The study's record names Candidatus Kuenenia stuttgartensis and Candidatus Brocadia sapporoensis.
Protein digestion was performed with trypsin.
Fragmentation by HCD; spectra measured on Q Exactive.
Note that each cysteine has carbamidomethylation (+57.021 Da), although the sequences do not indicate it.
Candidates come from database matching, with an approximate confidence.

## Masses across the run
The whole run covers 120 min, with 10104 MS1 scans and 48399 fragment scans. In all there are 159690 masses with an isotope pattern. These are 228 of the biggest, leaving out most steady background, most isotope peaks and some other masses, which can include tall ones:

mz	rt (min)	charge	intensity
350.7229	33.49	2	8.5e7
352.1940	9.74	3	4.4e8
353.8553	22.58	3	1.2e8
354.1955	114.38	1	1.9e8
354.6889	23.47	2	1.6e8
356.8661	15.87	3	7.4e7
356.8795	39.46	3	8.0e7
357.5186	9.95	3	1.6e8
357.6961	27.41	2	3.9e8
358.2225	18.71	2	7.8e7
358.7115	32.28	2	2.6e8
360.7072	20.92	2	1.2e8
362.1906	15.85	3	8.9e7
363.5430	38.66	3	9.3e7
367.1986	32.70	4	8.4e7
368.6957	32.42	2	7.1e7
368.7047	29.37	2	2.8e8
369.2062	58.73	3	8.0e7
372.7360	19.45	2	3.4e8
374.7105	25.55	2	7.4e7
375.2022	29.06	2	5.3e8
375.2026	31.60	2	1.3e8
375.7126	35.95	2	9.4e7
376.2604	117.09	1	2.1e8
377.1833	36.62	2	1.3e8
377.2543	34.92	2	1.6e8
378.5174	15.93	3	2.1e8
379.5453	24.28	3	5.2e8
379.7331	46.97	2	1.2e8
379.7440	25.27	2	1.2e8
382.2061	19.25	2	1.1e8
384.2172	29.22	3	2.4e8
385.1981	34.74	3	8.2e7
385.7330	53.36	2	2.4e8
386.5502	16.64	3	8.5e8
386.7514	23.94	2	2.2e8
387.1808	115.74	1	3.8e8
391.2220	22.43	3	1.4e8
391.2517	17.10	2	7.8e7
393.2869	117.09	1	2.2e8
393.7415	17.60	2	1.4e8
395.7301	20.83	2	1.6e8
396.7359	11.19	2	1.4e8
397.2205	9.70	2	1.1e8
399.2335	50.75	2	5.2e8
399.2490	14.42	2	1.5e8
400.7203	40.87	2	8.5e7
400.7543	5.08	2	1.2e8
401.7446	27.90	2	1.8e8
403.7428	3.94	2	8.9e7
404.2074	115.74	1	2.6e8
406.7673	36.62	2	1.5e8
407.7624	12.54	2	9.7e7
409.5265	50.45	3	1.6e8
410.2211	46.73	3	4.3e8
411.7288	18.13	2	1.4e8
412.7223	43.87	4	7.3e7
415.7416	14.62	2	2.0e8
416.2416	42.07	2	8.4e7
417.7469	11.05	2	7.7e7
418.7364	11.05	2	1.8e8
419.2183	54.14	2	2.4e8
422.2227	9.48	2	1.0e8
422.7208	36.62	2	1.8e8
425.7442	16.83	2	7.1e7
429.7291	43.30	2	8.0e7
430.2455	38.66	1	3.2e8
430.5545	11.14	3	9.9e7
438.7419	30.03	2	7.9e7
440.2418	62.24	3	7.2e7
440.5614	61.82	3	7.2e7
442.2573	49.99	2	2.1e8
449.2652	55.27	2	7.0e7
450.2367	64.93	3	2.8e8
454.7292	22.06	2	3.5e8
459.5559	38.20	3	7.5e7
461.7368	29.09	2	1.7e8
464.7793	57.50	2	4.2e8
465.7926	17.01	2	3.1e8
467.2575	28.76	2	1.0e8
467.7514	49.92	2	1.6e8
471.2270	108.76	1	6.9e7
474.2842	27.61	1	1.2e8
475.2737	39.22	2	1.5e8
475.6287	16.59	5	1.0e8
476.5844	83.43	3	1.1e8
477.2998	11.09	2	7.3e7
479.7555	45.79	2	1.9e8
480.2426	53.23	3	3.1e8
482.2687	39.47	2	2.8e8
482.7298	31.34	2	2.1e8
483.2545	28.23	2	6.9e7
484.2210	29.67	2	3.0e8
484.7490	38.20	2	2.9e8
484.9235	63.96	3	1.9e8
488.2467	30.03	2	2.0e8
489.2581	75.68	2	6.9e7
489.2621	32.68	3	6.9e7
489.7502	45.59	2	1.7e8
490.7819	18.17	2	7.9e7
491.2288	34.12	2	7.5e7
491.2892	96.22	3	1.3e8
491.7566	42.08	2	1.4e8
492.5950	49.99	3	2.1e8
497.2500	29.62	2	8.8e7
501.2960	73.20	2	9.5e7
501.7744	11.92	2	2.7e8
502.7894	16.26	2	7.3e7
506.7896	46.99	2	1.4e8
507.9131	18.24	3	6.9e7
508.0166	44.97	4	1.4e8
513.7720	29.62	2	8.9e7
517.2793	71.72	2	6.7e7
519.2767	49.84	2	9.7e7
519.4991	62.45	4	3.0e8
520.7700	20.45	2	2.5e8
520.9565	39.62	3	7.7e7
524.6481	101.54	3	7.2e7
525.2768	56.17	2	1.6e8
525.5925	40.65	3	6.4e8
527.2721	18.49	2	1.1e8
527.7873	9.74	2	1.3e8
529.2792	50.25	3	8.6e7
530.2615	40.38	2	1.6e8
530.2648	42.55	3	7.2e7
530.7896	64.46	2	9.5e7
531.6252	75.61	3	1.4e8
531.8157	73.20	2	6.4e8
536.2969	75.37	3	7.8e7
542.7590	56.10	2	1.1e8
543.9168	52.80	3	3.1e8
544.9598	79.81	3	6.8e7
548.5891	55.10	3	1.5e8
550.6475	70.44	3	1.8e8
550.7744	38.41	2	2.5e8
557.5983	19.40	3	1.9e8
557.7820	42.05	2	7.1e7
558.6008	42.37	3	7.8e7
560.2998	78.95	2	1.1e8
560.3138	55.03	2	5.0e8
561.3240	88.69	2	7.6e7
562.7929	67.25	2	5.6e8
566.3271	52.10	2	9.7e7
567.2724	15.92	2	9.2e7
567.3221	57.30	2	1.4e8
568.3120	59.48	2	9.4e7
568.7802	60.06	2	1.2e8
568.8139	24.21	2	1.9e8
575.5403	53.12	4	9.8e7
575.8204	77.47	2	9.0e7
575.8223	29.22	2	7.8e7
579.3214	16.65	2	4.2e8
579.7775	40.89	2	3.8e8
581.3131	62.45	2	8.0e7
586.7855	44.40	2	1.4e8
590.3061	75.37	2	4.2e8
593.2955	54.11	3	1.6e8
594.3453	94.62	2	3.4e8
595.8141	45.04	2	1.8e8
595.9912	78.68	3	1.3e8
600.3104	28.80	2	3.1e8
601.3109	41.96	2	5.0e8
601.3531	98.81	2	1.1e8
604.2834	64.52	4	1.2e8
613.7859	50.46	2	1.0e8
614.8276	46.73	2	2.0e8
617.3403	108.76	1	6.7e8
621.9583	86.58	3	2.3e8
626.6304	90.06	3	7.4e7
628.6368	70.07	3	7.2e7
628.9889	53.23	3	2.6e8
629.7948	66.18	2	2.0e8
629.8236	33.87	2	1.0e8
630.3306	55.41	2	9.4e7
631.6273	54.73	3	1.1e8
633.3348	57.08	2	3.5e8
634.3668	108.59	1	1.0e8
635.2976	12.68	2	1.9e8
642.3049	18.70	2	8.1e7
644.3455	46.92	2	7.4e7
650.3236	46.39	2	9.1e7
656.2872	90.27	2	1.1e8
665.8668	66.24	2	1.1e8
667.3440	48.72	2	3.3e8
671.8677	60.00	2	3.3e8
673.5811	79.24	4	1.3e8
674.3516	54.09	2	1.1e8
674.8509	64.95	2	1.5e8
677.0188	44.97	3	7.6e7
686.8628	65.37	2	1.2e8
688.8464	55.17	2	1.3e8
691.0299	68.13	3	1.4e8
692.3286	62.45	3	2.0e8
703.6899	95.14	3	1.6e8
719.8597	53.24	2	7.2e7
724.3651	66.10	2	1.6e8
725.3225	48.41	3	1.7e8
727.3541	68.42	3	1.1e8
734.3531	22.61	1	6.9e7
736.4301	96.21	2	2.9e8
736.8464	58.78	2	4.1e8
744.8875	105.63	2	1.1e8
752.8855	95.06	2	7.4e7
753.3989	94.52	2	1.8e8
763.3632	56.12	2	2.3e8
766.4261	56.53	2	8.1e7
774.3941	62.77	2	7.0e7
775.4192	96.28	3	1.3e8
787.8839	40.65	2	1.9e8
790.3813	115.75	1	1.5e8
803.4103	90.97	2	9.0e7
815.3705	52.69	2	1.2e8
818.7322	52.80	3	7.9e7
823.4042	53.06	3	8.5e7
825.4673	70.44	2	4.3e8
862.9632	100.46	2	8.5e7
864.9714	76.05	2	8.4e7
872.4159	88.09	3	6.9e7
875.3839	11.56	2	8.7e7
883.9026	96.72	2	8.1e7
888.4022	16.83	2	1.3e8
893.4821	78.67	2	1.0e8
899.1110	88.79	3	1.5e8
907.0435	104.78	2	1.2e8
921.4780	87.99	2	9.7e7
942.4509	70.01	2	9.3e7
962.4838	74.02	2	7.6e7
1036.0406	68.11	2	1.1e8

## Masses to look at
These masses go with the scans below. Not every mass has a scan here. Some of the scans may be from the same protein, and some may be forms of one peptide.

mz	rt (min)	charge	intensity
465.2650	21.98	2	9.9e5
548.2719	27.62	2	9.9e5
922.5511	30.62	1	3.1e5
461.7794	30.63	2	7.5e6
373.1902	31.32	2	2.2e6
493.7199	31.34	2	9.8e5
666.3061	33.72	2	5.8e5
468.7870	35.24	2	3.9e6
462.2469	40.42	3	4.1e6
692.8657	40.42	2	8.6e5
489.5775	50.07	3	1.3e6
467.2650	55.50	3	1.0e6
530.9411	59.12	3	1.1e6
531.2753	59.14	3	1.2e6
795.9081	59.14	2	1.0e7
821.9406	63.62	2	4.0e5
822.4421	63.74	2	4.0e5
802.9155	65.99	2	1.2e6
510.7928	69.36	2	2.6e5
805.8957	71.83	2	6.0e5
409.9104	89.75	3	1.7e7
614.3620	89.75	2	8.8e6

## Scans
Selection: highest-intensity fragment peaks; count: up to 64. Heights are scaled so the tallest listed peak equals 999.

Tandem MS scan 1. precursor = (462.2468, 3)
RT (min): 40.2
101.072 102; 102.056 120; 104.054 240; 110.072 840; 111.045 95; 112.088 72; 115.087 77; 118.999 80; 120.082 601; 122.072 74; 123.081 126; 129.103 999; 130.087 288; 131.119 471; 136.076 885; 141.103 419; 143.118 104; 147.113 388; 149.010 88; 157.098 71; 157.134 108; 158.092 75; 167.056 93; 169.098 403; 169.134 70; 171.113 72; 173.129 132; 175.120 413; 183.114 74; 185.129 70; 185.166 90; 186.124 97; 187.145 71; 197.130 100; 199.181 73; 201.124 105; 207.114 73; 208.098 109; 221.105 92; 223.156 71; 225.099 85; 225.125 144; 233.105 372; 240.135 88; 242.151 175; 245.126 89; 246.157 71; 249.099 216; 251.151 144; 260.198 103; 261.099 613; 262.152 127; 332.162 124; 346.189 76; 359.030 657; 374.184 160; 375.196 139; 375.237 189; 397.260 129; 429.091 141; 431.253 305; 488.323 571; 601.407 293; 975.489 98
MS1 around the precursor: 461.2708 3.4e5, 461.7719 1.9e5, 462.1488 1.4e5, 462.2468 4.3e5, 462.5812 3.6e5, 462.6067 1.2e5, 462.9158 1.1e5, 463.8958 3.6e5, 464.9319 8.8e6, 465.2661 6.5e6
Peak identities:
147.113	y1
260.198	y2
397.260	y3
975.489	y7
242.151	b2
129.103	y1-H2O
130.087	y1-NH3
225.125	b2-NH3
332.162	internal-PAY
101.072	Q immonium
104.054	M immonium
110.072	H immonium
120.082	F immonium
136.076	Y immonium
Rank 1: LQPAYMFHHLK
P(correct): 0.99
Other possibilities: none in contention
From: Hypothetical (Tetraheme) protein (KSMBR1_1463, Q1PZE9, Kuenenia stuttgartiensis)

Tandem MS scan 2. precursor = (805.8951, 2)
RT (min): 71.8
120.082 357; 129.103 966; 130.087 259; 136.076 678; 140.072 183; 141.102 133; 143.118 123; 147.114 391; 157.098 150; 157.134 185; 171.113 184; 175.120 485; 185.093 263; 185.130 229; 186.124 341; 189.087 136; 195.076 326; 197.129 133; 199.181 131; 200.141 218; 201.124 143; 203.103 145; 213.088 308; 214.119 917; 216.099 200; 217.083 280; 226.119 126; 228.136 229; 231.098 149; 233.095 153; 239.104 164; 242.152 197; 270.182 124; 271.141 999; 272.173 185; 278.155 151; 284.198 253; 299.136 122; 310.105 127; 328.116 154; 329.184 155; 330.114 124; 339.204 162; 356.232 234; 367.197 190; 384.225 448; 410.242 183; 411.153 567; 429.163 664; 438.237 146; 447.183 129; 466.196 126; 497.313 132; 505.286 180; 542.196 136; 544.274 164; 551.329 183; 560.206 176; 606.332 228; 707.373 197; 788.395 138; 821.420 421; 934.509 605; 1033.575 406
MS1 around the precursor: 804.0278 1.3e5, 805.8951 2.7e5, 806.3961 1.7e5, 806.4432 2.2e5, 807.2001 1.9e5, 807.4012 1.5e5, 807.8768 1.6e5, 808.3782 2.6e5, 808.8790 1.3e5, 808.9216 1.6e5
Peak identities:
147.114	y1
278.155	y2
505.286	y4
606.332	y5
707.373	y6
821.420	y7
934.509	y8
1033.575	y9
231.098	b2
129.103	y1-H2O
130.087	y1-NH3
213.088	b2-H2O
328.116	b3-H2O
429.163	b4-H2O
560.206	b5-H2O
203.103	a2
329.184	internal-LNT
Rank 1: ETDTMVLNTTNLMK
P(correct): 0.99
Other possibilities: none in contention
From: Conserved hypothetical hydroxylamine oxidoreductase protein (hao, Q1Q6I6, Kuenenia stuttgartiensis)

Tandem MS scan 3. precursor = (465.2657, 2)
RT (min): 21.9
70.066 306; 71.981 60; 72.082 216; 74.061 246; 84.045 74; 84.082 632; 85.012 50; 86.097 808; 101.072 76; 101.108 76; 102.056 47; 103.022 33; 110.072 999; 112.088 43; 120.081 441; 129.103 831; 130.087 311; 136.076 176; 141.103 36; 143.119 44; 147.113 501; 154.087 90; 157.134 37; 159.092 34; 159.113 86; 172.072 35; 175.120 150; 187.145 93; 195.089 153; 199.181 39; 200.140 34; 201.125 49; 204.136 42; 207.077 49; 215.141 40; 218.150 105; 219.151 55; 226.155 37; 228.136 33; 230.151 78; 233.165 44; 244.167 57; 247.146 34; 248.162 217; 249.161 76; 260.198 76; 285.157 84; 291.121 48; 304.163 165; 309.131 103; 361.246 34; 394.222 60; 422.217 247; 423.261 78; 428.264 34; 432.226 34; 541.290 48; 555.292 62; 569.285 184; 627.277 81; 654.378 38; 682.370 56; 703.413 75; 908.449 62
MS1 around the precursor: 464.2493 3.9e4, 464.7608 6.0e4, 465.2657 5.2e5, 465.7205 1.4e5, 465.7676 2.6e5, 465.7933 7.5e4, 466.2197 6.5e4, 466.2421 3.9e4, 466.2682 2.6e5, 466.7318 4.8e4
Peak identities:
147.113	y1
248.162	y2
361.246	y3
195.089	b2
309.131	b3
422.217	b4
569.285	b5
682.370	b6
129.103	y1-H2O
130.087	y1-NH3
230.151	y2-H2O
291.121	b3-H2O
394.222	a4
541.290	a5
654.378	a6
172.072	internal-GN
187.145	internal-LT-CO
200.140	internal-NI-CO
215.141	internal-LT
228.136	internal-NI
285.157	internal-GNI
432.226	internal-GNIF
74.061	T immonium
84.082	K-NH3 immonium
86.097	L/I immonium
101.108	K immonium
110.072	H immonium
120.081	F immonium
Rank 1: HGNIFLTK
P(correct): 0.99
Other possibilities: none in contention
From: Conserved hypothetical hydroxylamine oxidoreductase protein (hao, Q1Q6I6, Kuenenia stuttgartiensis)

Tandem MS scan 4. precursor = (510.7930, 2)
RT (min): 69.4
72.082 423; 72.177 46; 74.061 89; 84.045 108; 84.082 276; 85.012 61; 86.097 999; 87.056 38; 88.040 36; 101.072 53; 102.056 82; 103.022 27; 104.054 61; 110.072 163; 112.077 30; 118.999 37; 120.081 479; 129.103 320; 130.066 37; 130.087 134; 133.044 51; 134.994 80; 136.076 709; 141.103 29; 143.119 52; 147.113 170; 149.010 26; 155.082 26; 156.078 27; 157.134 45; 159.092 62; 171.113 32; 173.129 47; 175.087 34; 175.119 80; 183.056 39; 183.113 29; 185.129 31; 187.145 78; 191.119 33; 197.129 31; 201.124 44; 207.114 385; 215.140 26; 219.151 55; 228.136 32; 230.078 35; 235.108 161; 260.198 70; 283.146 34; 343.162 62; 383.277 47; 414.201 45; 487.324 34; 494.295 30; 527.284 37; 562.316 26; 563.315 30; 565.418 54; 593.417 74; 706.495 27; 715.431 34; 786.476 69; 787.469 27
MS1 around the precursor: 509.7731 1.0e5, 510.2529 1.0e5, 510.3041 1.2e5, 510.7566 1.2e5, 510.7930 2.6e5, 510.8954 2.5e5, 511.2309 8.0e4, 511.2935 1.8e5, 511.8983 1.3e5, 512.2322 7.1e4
Peak identities:
147.113	y1
260.198	y2
487.324	y4
715.431	y6
786.476	y7
235.108	b2
129.103	y1-H2O
130.087	y1-NH3
207.114	a2
157.134	internal-AL-CO
185.129	internal-AL
228.136	internal-NL
230.078	internal-DN
343.162	internal-LDN
414.201	internal-ALDN
84.082	K-NH3 immonium
86.097	L/I immonium
87.056	N immonium
88.040	D immonium
136.076	Y immonium
Rank 1: AYALDNLLK
P(correct): 0.99
Other possibilities: none in contention
From: Conserved hypothetical hydroxylamine oxidoreductase protein (hao, Q1Q6I6, Kuenenia stuttgartiensis)

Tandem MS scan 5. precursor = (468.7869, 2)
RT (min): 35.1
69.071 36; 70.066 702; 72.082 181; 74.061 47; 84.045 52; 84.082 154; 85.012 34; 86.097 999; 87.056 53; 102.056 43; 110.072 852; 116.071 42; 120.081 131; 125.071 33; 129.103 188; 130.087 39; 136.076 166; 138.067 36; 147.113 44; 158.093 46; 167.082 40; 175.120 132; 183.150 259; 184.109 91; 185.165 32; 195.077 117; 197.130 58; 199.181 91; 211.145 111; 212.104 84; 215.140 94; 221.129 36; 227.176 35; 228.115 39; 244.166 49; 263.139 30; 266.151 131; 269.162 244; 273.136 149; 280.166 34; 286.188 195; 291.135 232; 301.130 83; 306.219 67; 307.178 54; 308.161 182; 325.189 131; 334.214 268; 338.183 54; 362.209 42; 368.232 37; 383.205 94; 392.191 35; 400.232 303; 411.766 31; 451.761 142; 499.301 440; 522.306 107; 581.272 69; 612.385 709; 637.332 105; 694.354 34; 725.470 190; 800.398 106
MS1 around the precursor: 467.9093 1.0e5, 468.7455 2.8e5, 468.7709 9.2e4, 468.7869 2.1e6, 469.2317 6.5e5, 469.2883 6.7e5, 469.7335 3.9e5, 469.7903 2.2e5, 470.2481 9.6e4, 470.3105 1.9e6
Peak identities: no ion series assigned
Rank 1: not identified

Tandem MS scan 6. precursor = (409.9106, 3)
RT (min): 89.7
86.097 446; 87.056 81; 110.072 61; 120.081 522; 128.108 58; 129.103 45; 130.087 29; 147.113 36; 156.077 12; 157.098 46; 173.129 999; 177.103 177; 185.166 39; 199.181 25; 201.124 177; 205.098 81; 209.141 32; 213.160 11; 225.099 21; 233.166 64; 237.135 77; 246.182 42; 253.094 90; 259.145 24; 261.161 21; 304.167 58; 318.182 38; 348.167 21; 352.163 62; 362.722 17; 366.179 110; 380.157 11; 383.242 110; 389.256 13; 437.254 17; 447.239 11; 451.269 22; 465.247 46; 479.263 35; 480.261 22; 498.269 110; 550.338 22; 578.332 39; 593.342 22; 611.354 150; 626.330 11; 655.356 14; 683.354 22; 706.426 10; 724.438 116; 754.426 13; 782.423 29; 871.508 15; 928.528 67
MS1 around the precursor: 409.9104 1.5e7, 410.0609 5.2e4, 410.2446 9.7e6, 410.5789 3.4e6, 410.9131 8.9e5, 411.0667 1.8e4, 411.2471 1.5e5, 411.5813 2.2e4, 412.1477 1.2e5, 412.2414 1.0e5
Peak identities:
147.113	y1
246.182	y2
383.242	y3
498.269	y4
611.354	y5
724.438	y6
362.722	y6++
871.508	y7
928.528	y8
201.124	b2
129.103	y1-H2O
130.087	y1-NH3
480.261	y4-H2O
593.342	y5-H2O
706.426	y6-H2O
173.129	a2
157.098	internal-VG
177.103	internal-GF-CO
185.166	internal-LV-CO
205.098	internal-GF
209.141	internal-HV-CO
213.160	internal-LV
225.099	internal-DH-CO
233.166	internal-FL-CO
237.135	internal-HV
253.094	internal-DH
261.161	internal-FL
304.167	internal-VGF
318.182	internal-GFL
352.163	internal-DHV
366.179	internal-IDH
465.247	internal-IDHV
479.263	internal-LIDH
86.097	L/I immonium
110.072	H immonium
120.081	F immonium
Rank 1: SLVGFLIDHVK
P(correct): 0.99
Other possibilities: none in contention
From: Hypothetical (Tetraheme) protein (KSMBR1_1463, Q1PZE9, Kuenenia stuttgartiensis)

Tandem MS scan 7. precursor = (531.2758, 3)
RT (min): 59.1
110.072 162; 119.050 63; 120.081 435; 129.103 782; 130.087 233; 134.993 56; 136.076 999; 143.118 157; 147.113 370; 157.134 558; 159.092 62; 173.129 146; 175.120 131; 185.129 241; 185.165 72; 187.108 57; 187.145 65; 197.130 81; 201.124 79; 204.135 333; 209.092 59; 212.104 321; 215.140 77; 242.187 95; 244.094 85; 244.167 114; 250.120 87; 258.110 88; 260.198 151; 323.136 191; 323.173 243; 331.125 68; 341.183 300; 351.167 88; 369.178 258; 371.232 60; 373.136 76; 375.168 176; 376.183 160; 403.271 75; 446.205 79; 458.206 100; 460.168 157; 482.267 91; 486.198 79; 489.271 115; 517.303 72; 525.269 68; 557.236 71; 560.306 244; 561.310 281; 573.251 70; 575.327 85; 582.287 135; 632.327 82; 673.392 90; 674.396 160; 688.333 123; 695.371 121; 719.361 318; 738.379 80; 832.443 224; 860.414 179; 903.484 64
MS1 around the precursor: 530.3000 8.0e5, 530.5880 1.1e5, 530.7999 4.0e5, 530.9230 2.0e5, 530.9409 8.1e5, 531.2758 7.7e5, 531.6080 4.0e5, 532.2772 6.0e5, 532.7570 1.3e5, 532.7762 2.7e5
Peak identities:
147.113	y1
260.198	y2
517.303	y4
632.327	y5
719.361	y6
832.443	y7
903.484	y8
185.129	b2
525.269	b5
688.333	b6
129.103	y1-H2O
130.087	y1-NH3
242.187	y2-H2O
371.232	y3-H2O
582.287	y10-NH3++
157.134	a2
331.125	internal-SDQ
373.136	internal-DQE
375.168	internal-PNY
446.205	internal-PNYA
460.168	internal-SDQE
136.076	Y immonium
Rank 1: AIEPNYALSDQEIK picked at isotope +1
P(correct): 0.99
Other possibilities: none in contention
From: Hypothetical (Tetraheme) protein (KSMBR1_1463, Q1PZE9, Kuenenia stuttgartiensis)

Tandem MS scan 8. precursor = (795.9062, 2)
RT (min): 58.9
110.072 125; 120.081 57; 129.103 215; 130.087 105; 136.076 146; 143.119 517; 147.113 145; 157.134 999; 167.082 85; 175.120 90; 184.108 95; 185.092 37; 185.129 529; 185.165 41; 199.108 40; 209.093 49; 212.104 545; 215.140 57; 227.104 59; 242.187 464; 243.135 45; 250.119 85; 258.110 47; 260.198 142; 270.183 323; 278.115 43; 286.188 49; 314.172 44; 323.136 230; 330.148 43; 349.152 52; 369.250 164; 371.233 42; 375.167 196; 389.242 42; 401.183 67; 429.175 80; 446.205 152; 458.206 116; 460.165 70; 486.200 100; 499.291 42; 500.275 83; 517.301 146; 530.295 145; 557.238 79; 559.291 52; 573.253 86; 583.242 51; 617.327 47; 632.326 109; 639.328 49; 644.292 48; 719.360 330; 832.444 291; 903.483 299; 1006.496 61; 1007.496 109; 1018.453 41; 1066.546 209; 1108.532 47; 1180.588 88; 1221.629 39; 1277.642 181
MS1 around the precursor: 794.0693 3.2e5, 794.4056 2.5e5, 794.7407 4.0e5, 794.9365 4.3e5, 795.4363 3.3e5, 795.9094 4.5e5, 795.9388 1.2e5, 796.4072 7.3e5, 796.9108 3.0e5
Peak identities:
147.113	y1
260.198	y2
389.242	y3
517.301	y4
632.326	y5
719.360	y6
832.444	y7
903.483	y8
1066.546	y9
1180.588	y10
1277.642	y11
639.328	y11++
185.129	b2
314.172	b3
129.103	y1-H2O
130.087	y1-NH3
242.187	y2-H2O
371.233	y3-H2O
499.291	y4-H2O
500.275	y4-NH3
157.134	a2
184.108	internal-PN-CO
199.108	internal-EP-CO
209.093	internal-EP-H2O
212.104	internal-PN
215.140	internal-IE-CO
227.104	internal-EP
243.135	internal-IE
250.119	internal-NY-CO
258.110	internal-QE
278.115	internal-NY
349.152	internal-NYA
375.167	internal-PNY
446.205	internal-PNYA
559.291	internal-PNYAL
136.076	Y immonium
Rank 1: AIEPNYALSDQEIK
P(correct): 0.99
Other possibilities: none in contention
From: Hypothetical (Tetraheme) protein (KSMBR1_1463, Q1PZE9, Kuenenia stuttgartiensis)

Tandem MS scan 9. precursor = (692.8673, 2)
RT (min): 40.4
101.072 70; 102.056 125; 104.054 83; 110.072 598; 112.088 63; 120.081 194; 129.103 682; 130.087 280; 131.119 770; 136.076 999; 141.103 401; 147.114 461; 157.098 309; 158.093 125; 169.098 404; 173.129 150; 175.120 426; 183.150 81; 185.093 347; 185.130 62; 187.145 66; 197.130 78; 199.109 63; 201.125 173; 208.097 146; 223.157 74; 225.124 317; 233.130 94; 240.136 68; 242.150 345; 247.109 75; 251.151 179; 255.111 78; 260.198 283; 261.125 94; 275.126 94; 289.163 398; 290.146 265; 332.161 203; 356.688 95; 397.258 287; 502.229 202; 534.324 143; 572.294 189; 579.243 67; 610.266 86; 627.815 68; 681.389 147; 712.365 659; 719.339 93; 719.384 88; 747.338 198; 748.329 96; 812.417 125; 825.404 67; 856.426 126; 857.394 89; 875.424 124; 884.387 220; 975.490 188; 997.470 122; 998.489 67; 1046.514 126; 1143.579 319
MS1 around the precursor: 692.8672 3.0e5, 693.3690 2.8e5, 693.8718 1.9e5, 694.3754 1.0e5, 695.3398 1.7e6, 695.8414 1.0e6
The same neutral mass as scan 1, in a different charge state and at about the same time. Shared peaks include that scan's b2, y1, y2, y3 and y7.
Peak identities:
147.114	y1
260.198	y2
397.258	y3
534.324	y4
681.389	y5
812.417	y6
975.490	y7
1046.514	y8
1143.579	y9
572.294	y9++
242.150	b2
129.103	y1-H2O
130.087	y1-NH3
627.815	y10-NH3++
225.124	b2-NH3
332.161	internal-PAY
579.243	internal-YMFH
101.072	Q immonium
104.054	M immonium
110.072	H immonium
120.081	F immonium
136.076	Y immonium
Rank 1: LQPAYMFHHLK
P(correct): 0.99
Other possibilities: none in contention
From: Hypothetical (Tetraheme) protein (KSMBR1_1463, Q1PZE9, Kuenenia stuttgartiensis)

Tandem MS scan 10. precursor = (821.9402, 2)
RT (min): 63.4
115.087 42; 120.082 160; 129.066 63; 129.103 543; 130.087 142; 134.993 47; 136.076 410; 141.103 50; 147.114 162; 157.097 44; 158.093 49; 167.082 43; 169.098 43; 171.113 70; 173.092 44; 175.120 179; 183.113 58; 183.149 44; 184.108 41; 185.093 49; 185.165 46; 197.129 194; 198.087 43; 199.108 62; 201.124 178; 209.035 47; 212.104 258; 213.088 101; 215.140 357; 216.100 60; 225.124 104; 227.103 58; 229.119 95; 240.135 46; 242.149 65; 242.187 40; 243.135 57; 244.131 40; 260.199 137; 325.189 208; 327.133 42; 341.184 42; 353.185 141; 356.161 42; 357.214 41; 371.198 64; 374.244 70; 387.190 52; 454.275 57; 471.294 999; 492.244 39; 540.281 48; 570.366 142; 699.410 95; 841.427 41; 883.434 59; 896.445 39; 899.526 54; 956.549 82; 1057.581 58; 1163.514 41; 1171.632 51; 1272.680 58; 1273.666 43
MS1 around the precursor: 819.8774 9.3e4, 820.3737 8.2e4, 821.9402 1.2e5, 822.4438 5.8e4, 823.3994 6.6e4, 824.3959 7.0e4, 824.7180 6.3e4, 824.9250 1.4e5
Peak identities:
147.114	y1
260.199	y2
374.244	y3
471.294	y4
570.366	y5
699.410	y6
899.526	y8
956.549	y9
1057.581	y10
1171.632	y11
1272.680	y12
243.135	b2
371.198	b3
129.103	y1-H2O
130.087	y1-NH3
242.187	y2-H2O
357.214	y3-NH3
454.275	y4-NH3
225.124	b2-H2O
353.185	b3-H2O
215.140	a2
183.113	internal-SI-H2O
184.108	internal-PN-CO
197.129	internal-VP
198.087	internal-TN-H2O
201.124	internal-SI
212.104	internal-PN
216.100	internal-TN
229.119	internal-EV
242.149	internal-IQ
325.189	internal-PNL
387.190	internal-GSIE
Rank 1: EIQTNTGSIEVPNLK
P(correct): 0.99
Other possibilities: none in contention
From: Conserved hypothetical hydroxylamine oxidoreductase protein (hao, Q1Q6I6, Kuenenia stuttgartiensis)

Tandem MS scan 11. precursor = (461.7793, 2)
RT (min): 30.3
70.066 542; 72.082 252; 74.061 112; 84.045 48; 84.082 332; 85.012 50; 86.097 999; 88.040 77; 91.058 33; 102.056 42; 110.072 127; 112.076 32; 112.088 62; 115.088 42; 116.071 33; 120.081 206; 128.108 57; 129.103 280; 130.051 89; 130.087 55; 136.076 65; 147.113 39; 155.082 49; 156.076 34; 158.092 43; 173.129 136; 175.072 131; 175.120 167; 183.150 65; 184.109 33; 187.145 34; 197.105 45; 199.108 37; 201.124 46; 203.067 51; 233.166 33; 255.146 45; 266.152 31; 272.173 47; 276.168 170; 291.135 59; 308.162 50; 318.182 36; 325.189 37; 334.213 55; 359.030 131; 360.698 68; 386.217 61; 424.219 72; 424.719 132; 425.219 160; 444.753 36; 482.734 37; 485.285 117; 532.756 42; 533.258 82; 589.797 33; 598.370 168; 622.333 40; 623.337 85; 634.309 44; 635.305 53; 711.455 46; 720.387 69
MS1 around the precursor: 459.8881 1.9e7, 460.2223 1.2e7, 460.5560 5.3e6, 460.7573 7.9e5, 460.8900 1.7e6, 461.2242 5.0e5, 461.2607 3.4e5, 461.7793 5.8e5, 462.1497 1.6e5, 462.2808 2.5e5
Peak identities:
175.120	y1
272.173	y2
386.217	y3
485.285	y4
598.370	y5
711.455	y6
325.189	b3
158.092	y1-NH3
255.146	y2-NH3
308.162	b3-NH3
184.109	a2
70.066	P immonium
72.082	V immonium
86.097	L/I immonium
112.088	R-NH3 immonium
Rank 1: NPILVNPR
P(correct): 0.99
Other possibilities: none in contention
From: Hypothetical (Tetraheme) protein (KSMBR1_1463, Q1PZE9, Kuenenia stuttgartiensis)

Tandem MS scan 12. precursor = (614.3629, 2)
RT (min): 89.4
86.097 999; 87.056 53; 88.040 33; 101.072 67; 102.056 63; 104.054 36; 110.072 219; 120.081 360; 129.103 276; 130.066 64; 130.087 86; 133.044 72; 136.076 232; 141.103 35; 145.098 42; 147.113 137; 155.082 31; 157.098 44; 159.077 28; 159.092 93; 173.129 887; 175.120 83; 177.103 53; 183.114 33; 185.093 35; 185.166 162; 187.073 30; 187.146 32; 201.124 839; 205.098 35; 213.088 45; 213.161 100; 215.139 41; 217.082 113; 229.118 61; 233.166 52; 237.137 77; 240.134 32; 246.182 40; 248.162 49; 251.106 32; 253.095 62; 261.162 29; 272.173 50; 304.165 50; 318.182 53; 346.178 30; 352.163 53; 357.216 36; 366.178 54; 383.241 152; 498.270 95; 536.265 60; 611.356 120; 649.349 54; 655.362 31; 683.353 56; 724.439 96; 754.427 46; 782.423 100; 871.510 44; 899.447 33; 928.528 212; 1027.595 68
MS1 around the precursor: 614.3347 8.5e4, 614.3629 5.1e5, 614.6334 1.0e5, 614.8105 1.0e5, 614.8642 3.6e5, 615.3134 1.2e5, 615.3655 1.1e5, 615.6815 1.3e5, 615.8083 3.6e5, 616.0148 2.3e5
Same neutral mass as scan 6, in a different charge state and at about the same time. Shared peaks include that scan's y1, y2, y3, y4, y5, y6, y7 and y8.
Peak identities:
147.113	y1
246.182	y2
383.241	y3
498.270	y4
611.356	y5
724.439	y6
871.510	y7
928.528	y8
1027.595	y9
201.124	b2
357.216	b4
129.103	y1-H2O
130.087	y1-NH3
183.114	b2-H2O
173.129	a2
157.098	internal-VG
177.103	internal-GF-CO
185.166	internal-LV-CO
205.098	internal-GF
213.161	internal-LV
229.118	internal-ID
233.166	internal-FL-CO
237.137	internal-HV
253.095	internal-DH
261.162	internal-FL
304.165	internal-VGF
318.182	internal-GFL
352.163	internal-DHV
366.178	internal-IDH
86.097	L/I immonium
88.040	D immonium
110.072	H immonium
120.081	F immonium
Rank 1: SLVGFLIDHVK
P(correct): 0.99
Other possibilities: none in contention
From: Hypothetical (Tetraheme) protein (KSMBR1_1463, Q1PZE9, Kuenenia stuttgartiensis)

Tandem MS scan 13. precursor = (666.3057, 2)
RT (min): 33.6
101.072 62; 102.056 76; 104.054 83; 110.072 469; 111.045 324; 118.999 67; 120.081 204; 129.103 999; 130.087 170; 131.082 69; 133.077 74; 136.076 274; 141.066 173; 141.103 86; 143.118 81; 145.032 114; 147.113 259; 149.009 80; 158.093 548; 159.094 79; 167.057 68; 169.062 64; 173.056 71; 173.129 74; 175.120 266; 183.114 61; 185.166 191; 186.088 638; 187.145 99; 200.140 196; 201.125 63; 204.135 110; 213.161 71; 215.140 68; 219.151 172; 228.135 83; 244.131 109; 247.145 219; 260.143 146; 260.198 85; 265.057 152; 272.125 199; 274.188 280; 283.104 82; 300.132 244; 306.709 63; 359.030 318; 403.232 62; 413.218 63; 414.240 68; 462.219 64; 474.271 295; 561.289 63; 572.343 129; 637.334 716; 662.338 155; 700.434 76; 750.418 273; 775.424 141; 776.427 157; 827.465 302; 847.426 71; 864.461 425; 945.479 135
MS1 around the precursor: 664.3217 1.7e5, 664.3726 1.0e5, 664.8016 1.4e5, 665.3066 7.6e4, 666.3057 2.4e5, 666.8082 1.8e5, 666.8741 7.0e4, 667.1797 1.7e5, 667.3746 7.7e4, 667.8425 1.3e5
Peak identities: no ion series assigned
Rank 1: no peptide assigned

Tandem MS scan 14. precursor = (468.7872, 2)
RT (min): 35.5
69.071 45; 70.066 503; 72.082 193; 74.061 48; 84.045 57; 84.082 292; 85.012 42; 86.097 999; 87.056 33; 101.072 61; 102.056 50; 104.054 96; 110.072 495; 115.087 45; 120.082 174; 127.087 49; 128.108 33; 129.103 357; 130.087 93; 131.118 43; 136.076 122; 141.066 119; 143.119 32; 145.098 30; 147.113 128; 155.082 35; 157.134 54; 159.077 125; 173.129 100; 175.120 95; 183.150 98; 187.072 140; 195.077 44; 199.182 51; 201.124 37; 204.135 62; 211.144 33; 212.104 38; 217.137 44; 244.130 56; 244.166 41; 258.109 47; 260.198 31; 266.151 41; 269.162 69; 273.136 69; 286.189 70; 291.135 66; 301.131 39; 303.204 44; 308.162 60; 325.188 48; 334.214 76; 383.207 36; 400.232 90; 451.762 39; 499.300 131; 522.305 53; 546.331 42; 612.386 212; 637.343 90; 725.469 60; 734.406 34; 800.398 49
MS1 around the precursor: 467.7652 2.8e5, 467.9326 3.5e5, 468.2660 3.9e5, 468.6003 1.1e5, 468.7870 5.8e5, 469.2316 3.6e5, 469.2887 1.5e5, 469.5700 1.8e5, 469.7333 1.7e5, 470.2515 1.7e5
Compared with scan 11, the neutral mass is about 14.02 Da heavier. Shared peaks include scan 11's b3. Moved by the same mass: that scan's y2 to 286.189, y3 to 400.232, y4 to 499.300, y5 to 612.386, y6 to 725.469.
Peak identities:
286.189	y2
400.232	y3
499.300	y4
612.386	y5
725.469	y6
212.104	b2
325.188	b3
269.162	y2-NH3
383.207	y3-NH3
195.077	b2-NH3
308.162	b3-NH3
87.056	a1
70.066	P immonium
72.082	V immonium
86.097	L/I immonium
Rank 1: NPILVNPR(+14.02)
P(correct): 0.55
Other possibilities: none in contention
From: Hypothetical (Tetraheme) protein (KSMBR1_1463, Q1PZE9, Kuenenia stuttgartiensis), if the peptide is right

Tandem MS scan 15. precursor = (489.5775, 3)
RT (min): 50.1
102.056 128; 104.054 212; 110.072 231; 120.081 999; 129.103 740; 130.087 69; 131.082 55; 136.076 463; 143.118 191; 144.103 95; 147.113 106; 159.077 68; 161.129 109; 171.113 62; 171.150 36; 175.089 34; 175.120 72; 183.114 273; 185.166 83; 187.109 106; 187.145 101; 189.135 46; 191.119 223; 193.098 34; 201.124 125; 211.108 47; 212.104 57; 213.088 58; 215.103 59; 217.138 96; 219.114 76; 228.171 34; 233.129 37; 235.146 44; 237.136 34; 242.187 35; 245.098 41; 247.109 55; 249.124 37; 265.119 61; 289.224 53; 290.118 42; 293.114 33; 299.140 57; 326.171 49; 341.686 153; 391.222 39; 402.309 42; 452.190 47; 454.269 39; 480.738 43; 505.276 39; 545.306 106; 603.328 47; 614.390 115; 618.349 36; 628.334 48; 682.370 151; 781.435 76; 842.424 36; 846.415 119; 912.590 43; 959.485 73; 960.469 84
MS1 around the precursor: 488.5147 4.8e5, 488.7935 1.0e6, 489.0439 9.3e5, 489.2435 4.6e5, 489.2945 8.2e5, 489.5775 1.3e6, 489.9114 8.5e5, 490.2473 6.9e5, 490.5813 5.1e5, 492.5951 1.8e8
Peak identities:
147.113	y1
603.328	y5
846.415	y8
219.114	b2
129.103	y1-H2O
130.087	y1-NH3
191.119	a2
290.118	internal-SAM
104.054	M immonium
110.072	H immonium
120.081	F immonium
Rank 1: FASAMIGADHATFK
P(correct): 0.90
Other possibilities: none in contention
From: Conserved hypothetical hydroxylamine oxidoreductase protein (hao, Q1Q6I6, Kuenenia stuttgartiensis)

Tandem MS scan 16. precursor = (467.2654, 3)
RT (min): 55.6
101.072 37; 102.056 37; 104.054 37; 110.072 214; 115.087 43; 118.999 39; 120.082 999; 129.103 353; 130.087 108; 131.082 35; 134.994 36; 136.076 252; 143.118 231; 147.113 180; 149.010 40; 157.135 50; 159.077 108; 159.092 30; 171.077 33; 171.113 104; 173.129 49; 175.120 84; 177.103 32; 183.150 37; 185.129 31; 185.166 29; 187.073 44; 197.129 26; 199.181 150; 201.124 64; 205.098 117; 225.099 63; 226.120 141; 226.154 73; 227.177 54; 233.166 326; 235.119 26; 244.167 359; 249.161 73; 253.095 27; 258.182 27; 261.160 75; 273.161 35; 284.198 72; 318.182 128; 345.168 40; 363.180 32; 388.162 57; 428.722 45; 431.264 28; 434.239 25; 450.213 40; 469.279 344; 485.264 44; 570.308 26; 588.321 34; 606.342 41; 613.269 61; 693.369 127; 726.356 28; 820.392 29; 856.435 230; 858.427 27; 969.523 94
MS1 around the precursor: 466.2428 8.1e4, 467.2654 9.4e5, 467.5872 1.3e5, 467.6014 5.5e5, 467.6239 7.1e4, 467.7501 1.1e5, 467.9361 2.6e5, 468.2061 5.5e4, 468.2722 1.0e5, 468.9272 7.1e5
Peak identities:
147.113	y1
244.167	y2
469.279	y4
606.342	y5
693.369	y6
856.435	y7
428.722	y7++
969.523	y8
485.264	y8++
570.308	y10++
261.160	b2
318.182	b3
431.264	b4
129.103	y1-H2O
130.087	y1-NH3
226.154	y2-H2O
233.166	a2
143.118	internal-GL-CO
171.113	internal-GL
177.103	internal-FG-CO
199.181	internal-LI-CO
205.098	internal-FG
225.099	internal-SH
226.120	internal-PQ
227.177	internal-LI
235.119	internal-HP
284.198	internal-GLI
363.180	internal-HPQ
388.162	internal-YSH
450.213	internal-SHPQ
101.072	Q immonium
110.072	H immonium
120.082	F immonium
136.076	Y immonium
Rank 1: IFGLIYSHPQPK
P(correct): 0.99
Other possibilities: none in contention
From: Conserved hypothetical hydroxylamine oxidoreductase protein (hao, Q1Q6I6, Kuenenia stuttgartiensis)

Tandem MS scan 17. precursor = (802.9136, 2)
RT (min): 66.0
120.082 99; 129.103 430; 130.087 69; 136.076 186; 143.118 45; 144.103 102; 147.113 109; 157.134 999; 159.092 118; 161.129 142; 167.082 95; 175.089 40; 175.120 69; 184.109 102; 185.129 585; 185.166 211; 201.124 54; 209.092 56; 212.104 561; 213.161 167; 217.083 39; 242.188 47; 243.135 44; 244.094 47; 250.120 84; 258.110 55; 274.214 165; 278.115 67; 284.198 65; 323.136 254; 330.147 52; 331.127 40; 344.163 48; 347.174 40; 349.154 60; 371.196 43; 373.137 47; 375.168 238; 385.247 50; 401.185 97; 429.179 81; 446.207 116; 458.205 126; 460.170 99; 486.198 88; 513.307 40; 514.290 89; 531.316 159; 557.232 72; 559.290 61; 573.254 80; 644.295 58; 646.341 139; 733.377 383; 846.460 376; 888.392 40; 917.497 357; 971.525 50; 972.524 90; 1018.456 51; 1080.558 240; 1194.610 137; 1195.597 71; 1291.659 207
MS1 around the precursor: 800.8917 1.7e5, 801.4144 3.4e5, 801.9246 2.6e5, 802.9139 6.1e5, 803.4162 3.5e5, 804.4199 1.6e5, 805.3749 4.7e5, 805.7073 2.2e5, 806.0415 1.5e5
Peak identities:
161.129	y1
274.214	y2
531.316	y4
646.341	y5
733.377	y6
846.460	y7
917.497	y8
1080.558	y9
1194.610	y10
1291.659	y11
185.129	b2
143.118	y1-H2O
144.103	y1-NH3
385.247	y3-H2O
513.307	y4-H2O
514.290	y4-NH3
157.134	a2
184.109	internal-PN-CO
201.124	internal-LS
212.104	internal-PN
243.135	internal-IE
244.094	internal-DQ
250.120	internal-NY-CO
258.110	internal-QE
278.115	internal-NY
331.127	internal-SDQ
349.154	internal-NYA
371.196	internal-QEI
373.137	internal-DQE
375.168	internal-PNY
446.207	internal-PNYA
460.170	internal-SDQE
559.290	internal-PNYAL
136.076	Y immonium
Rank 1: AIEPNYALSDQEIK(+14.02)
P(correct): 0.45
Other possibilities: AIEPNYALSDQE(+14.02)IK (0.35)
From: Hypothetical (Tetraheme) protein (KSMBR1_1463, Q1PZE9, Kuenenia stuttgartiensis), if the peptide is right

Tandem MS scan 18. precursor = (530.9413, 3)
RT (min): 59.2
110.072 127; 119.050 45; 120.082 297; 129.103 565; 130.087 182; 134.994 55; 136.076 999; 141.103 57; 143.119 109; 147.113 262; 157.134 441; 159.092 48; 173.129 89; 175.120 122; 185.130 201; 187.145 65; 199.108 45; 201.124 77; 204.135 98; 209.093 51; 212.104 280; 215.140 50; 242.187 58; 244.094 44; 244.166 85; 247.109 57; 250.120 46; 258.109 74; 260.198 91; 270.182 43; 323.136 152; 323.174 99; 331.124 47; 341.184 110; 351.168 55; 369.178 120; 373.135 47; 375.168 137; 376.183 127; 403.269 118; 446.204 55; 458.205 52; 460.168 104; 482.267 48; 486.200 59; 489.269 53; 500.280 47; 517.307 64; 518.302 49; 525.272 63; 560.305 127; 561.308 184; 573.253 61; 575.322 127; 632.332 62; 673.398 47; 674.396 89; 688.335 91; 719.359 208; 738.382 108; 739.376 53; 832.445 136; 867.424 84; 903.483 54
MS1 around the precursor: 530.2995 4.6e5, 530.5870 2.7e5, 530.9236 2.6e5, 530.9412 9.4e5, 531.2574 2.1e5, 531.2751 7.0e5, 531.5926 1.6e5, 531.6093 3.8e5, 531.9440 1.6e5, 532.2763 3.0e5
The same neutral mass as scan 8, in a different charge state and at about the same time. Shared peaks include scan 8's b2, y1, y2, y5, y6, y7 and y8.
Peak identities:
147.113	y1
260.198	y2
632.332	y5
719.359	y6
832.445	y7
903.483	y8
185.130	b2
525.272	b5
688.335	b6
129.103	y1-H2O
130.087	y1-NH3
242.187	y2-H2O
157.134	a2
373.135	internal-DQE
375.168	internal-PNY
446.204	internal-PNYA
460.168	internal-SDQE
136.076	Y immonium
Rank 1: AIEPNYALSDQEIK
P(correct): 0.99
Other possibilities: none in contention
From: Hypothetical (Tetraheme) protein (KSMBR1_1463, Q1PZE9, Kuenenia stuttgartiensis)

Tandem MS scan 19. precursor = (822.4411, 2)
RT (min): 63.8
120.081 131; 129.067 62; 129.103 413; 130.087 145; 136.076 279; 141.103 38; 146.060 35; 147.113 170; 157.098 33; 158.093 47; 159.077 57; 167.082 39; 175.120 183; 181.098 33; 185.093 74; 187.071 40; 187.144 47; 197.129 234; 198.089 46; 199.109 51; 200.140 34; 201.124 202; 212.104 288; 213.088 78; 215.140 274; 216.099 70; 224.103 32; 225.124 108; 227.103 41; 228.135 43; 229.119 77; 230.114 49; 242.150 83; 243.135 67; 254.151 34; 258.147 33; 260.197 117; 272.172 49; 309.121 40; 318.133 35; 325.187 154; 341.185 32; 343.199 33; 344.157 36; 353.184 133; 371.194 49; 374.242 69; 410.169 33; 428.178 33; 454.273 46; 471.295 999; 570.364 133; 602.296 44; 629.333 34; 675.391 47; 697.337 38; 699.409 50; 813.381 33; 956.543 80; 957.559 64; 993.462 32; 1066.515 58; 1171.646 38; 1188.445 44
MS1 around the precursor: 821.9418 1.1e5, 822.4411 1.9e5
Peak identities:
147.113	y1
260.197	y2
374.242	y3
471.295	y4
570.364	y5
699.409	y6
956.543	y9
1171.646	y11
243.135	b2
371.194	b3
129.103	y1-H2O
130.087	y1-NH3
454.273	y4-NH3
225.124	b2-H2O
353.184	b3-H2O
813.381	b8-H2O
215.140	a2
343.199	a3
159.077	internal-TG
197.129	internal-VP
198.089	internal-TN-H2O
200.140	internal-NL-CO
201.124	internal-SI
212.104	internal-PN
216.099	internal-TN
228.135	internal-NL
229.119	internal-EV
230.114	internal-QT
242.150	internal-IQ
258.147	internal-GSI
325.187	internal-PNL
344.157	internal-QTN
Rank 1: EIQTNTGSIEVPNLK picked at isotope +1
P(correct): 0.99
Other possibilities: none in contention
From: Conserved hypothetical hydroxylamine oxidoreductase protein (hao, Q1Q6I6, Kuenenia stuttgartiensis)

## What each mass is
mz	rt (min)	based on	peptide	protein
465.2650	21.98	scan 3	HGNIFLTK	hao
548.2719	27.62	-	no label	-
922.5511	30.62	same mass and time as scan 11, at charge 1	NPILVNPR	Hypothetical (Tetraheme) protein (Q1PZE9)
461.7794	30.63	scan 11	NPILVNPR	Hypothetical (Tetraheme) protein (Q1PZE9)
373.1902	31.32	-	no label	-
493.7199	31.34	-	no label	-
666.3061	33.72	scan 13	no label	-
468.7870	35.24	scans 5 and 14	NPILVNPR(+14.02) (uncertain)	Hypothetical (Tetraheme) protein (Q1PZE9), if the peptide is right
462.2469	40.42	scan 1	LQPAYMFHHLK	Hypothetical (Tetraheme) protein (Q1PZE9)
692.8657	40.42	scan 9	LQPAYMFHHLK	Hypothetical (Tetraheme) protein (Q1PZE9)
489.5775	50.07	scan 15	FASAMIGADHATFK	hao
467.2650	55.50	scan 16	IFGLIYSHPQPK	hao
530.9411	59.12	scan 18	AIEPNYALSDQEIK	Hypothetical (Tetraheme) protein (Q1PZE9)
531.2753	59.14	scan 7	AIEPNYALSDQEIK picked at isotope +1	Hypothetical (Tetraheme) protein (Q1PZE9)
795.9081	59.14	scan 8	AIEPNYALSDQEIK	Hypothetical (Tetraheme) protein (Q1PZE9)
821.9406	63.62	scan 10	EIQTNTGSIEVPNLK	hao
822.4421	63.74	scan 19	EIQTNTGSIEVPNLK picked at isotope +1	hao
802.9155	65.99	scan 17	AIEPNYALSDQEIK(+14.02) (only a guess)	Hypothetical (Tetraheme) protein (Q1PZE9), if the peptide is right
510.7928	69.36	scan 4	AYALDNLLK	hao
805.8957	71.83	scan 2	ETDTMVLNTTNLMK	hao
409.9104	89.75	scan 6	SLVGFLIDHVK	Hypothetical (Tetraheme) protein (Q1PZE9)
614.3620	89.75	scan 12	SLVGFLIDHVK	Hypothetical (Tetraheme) protein (Q1PZE9)

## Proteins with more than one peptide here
- Scans 1, 6, 7, 8, 9, 11, 12 and 18: 4 peptides of Hypothetical (Tetraheme) protein (KSMBR1_1463, Q1PZE9, Kuenenia stuttgartiensis). These scans cover residues 452-495 of its 500 residues. Scans 14 and 17 may belong here too.
- Scans 2, 3, 4, 10, 15, 16 and 19: 6 peptides of Conserved hypothetical hydroxylamine oxidoreductase protein (hao, Q1Q6I6, Kuenenia stuttgartiensis). These scans cover residues 144-152, 203-217, 276-283, 336-347, 414-427 and 462-475 of its 499 residues.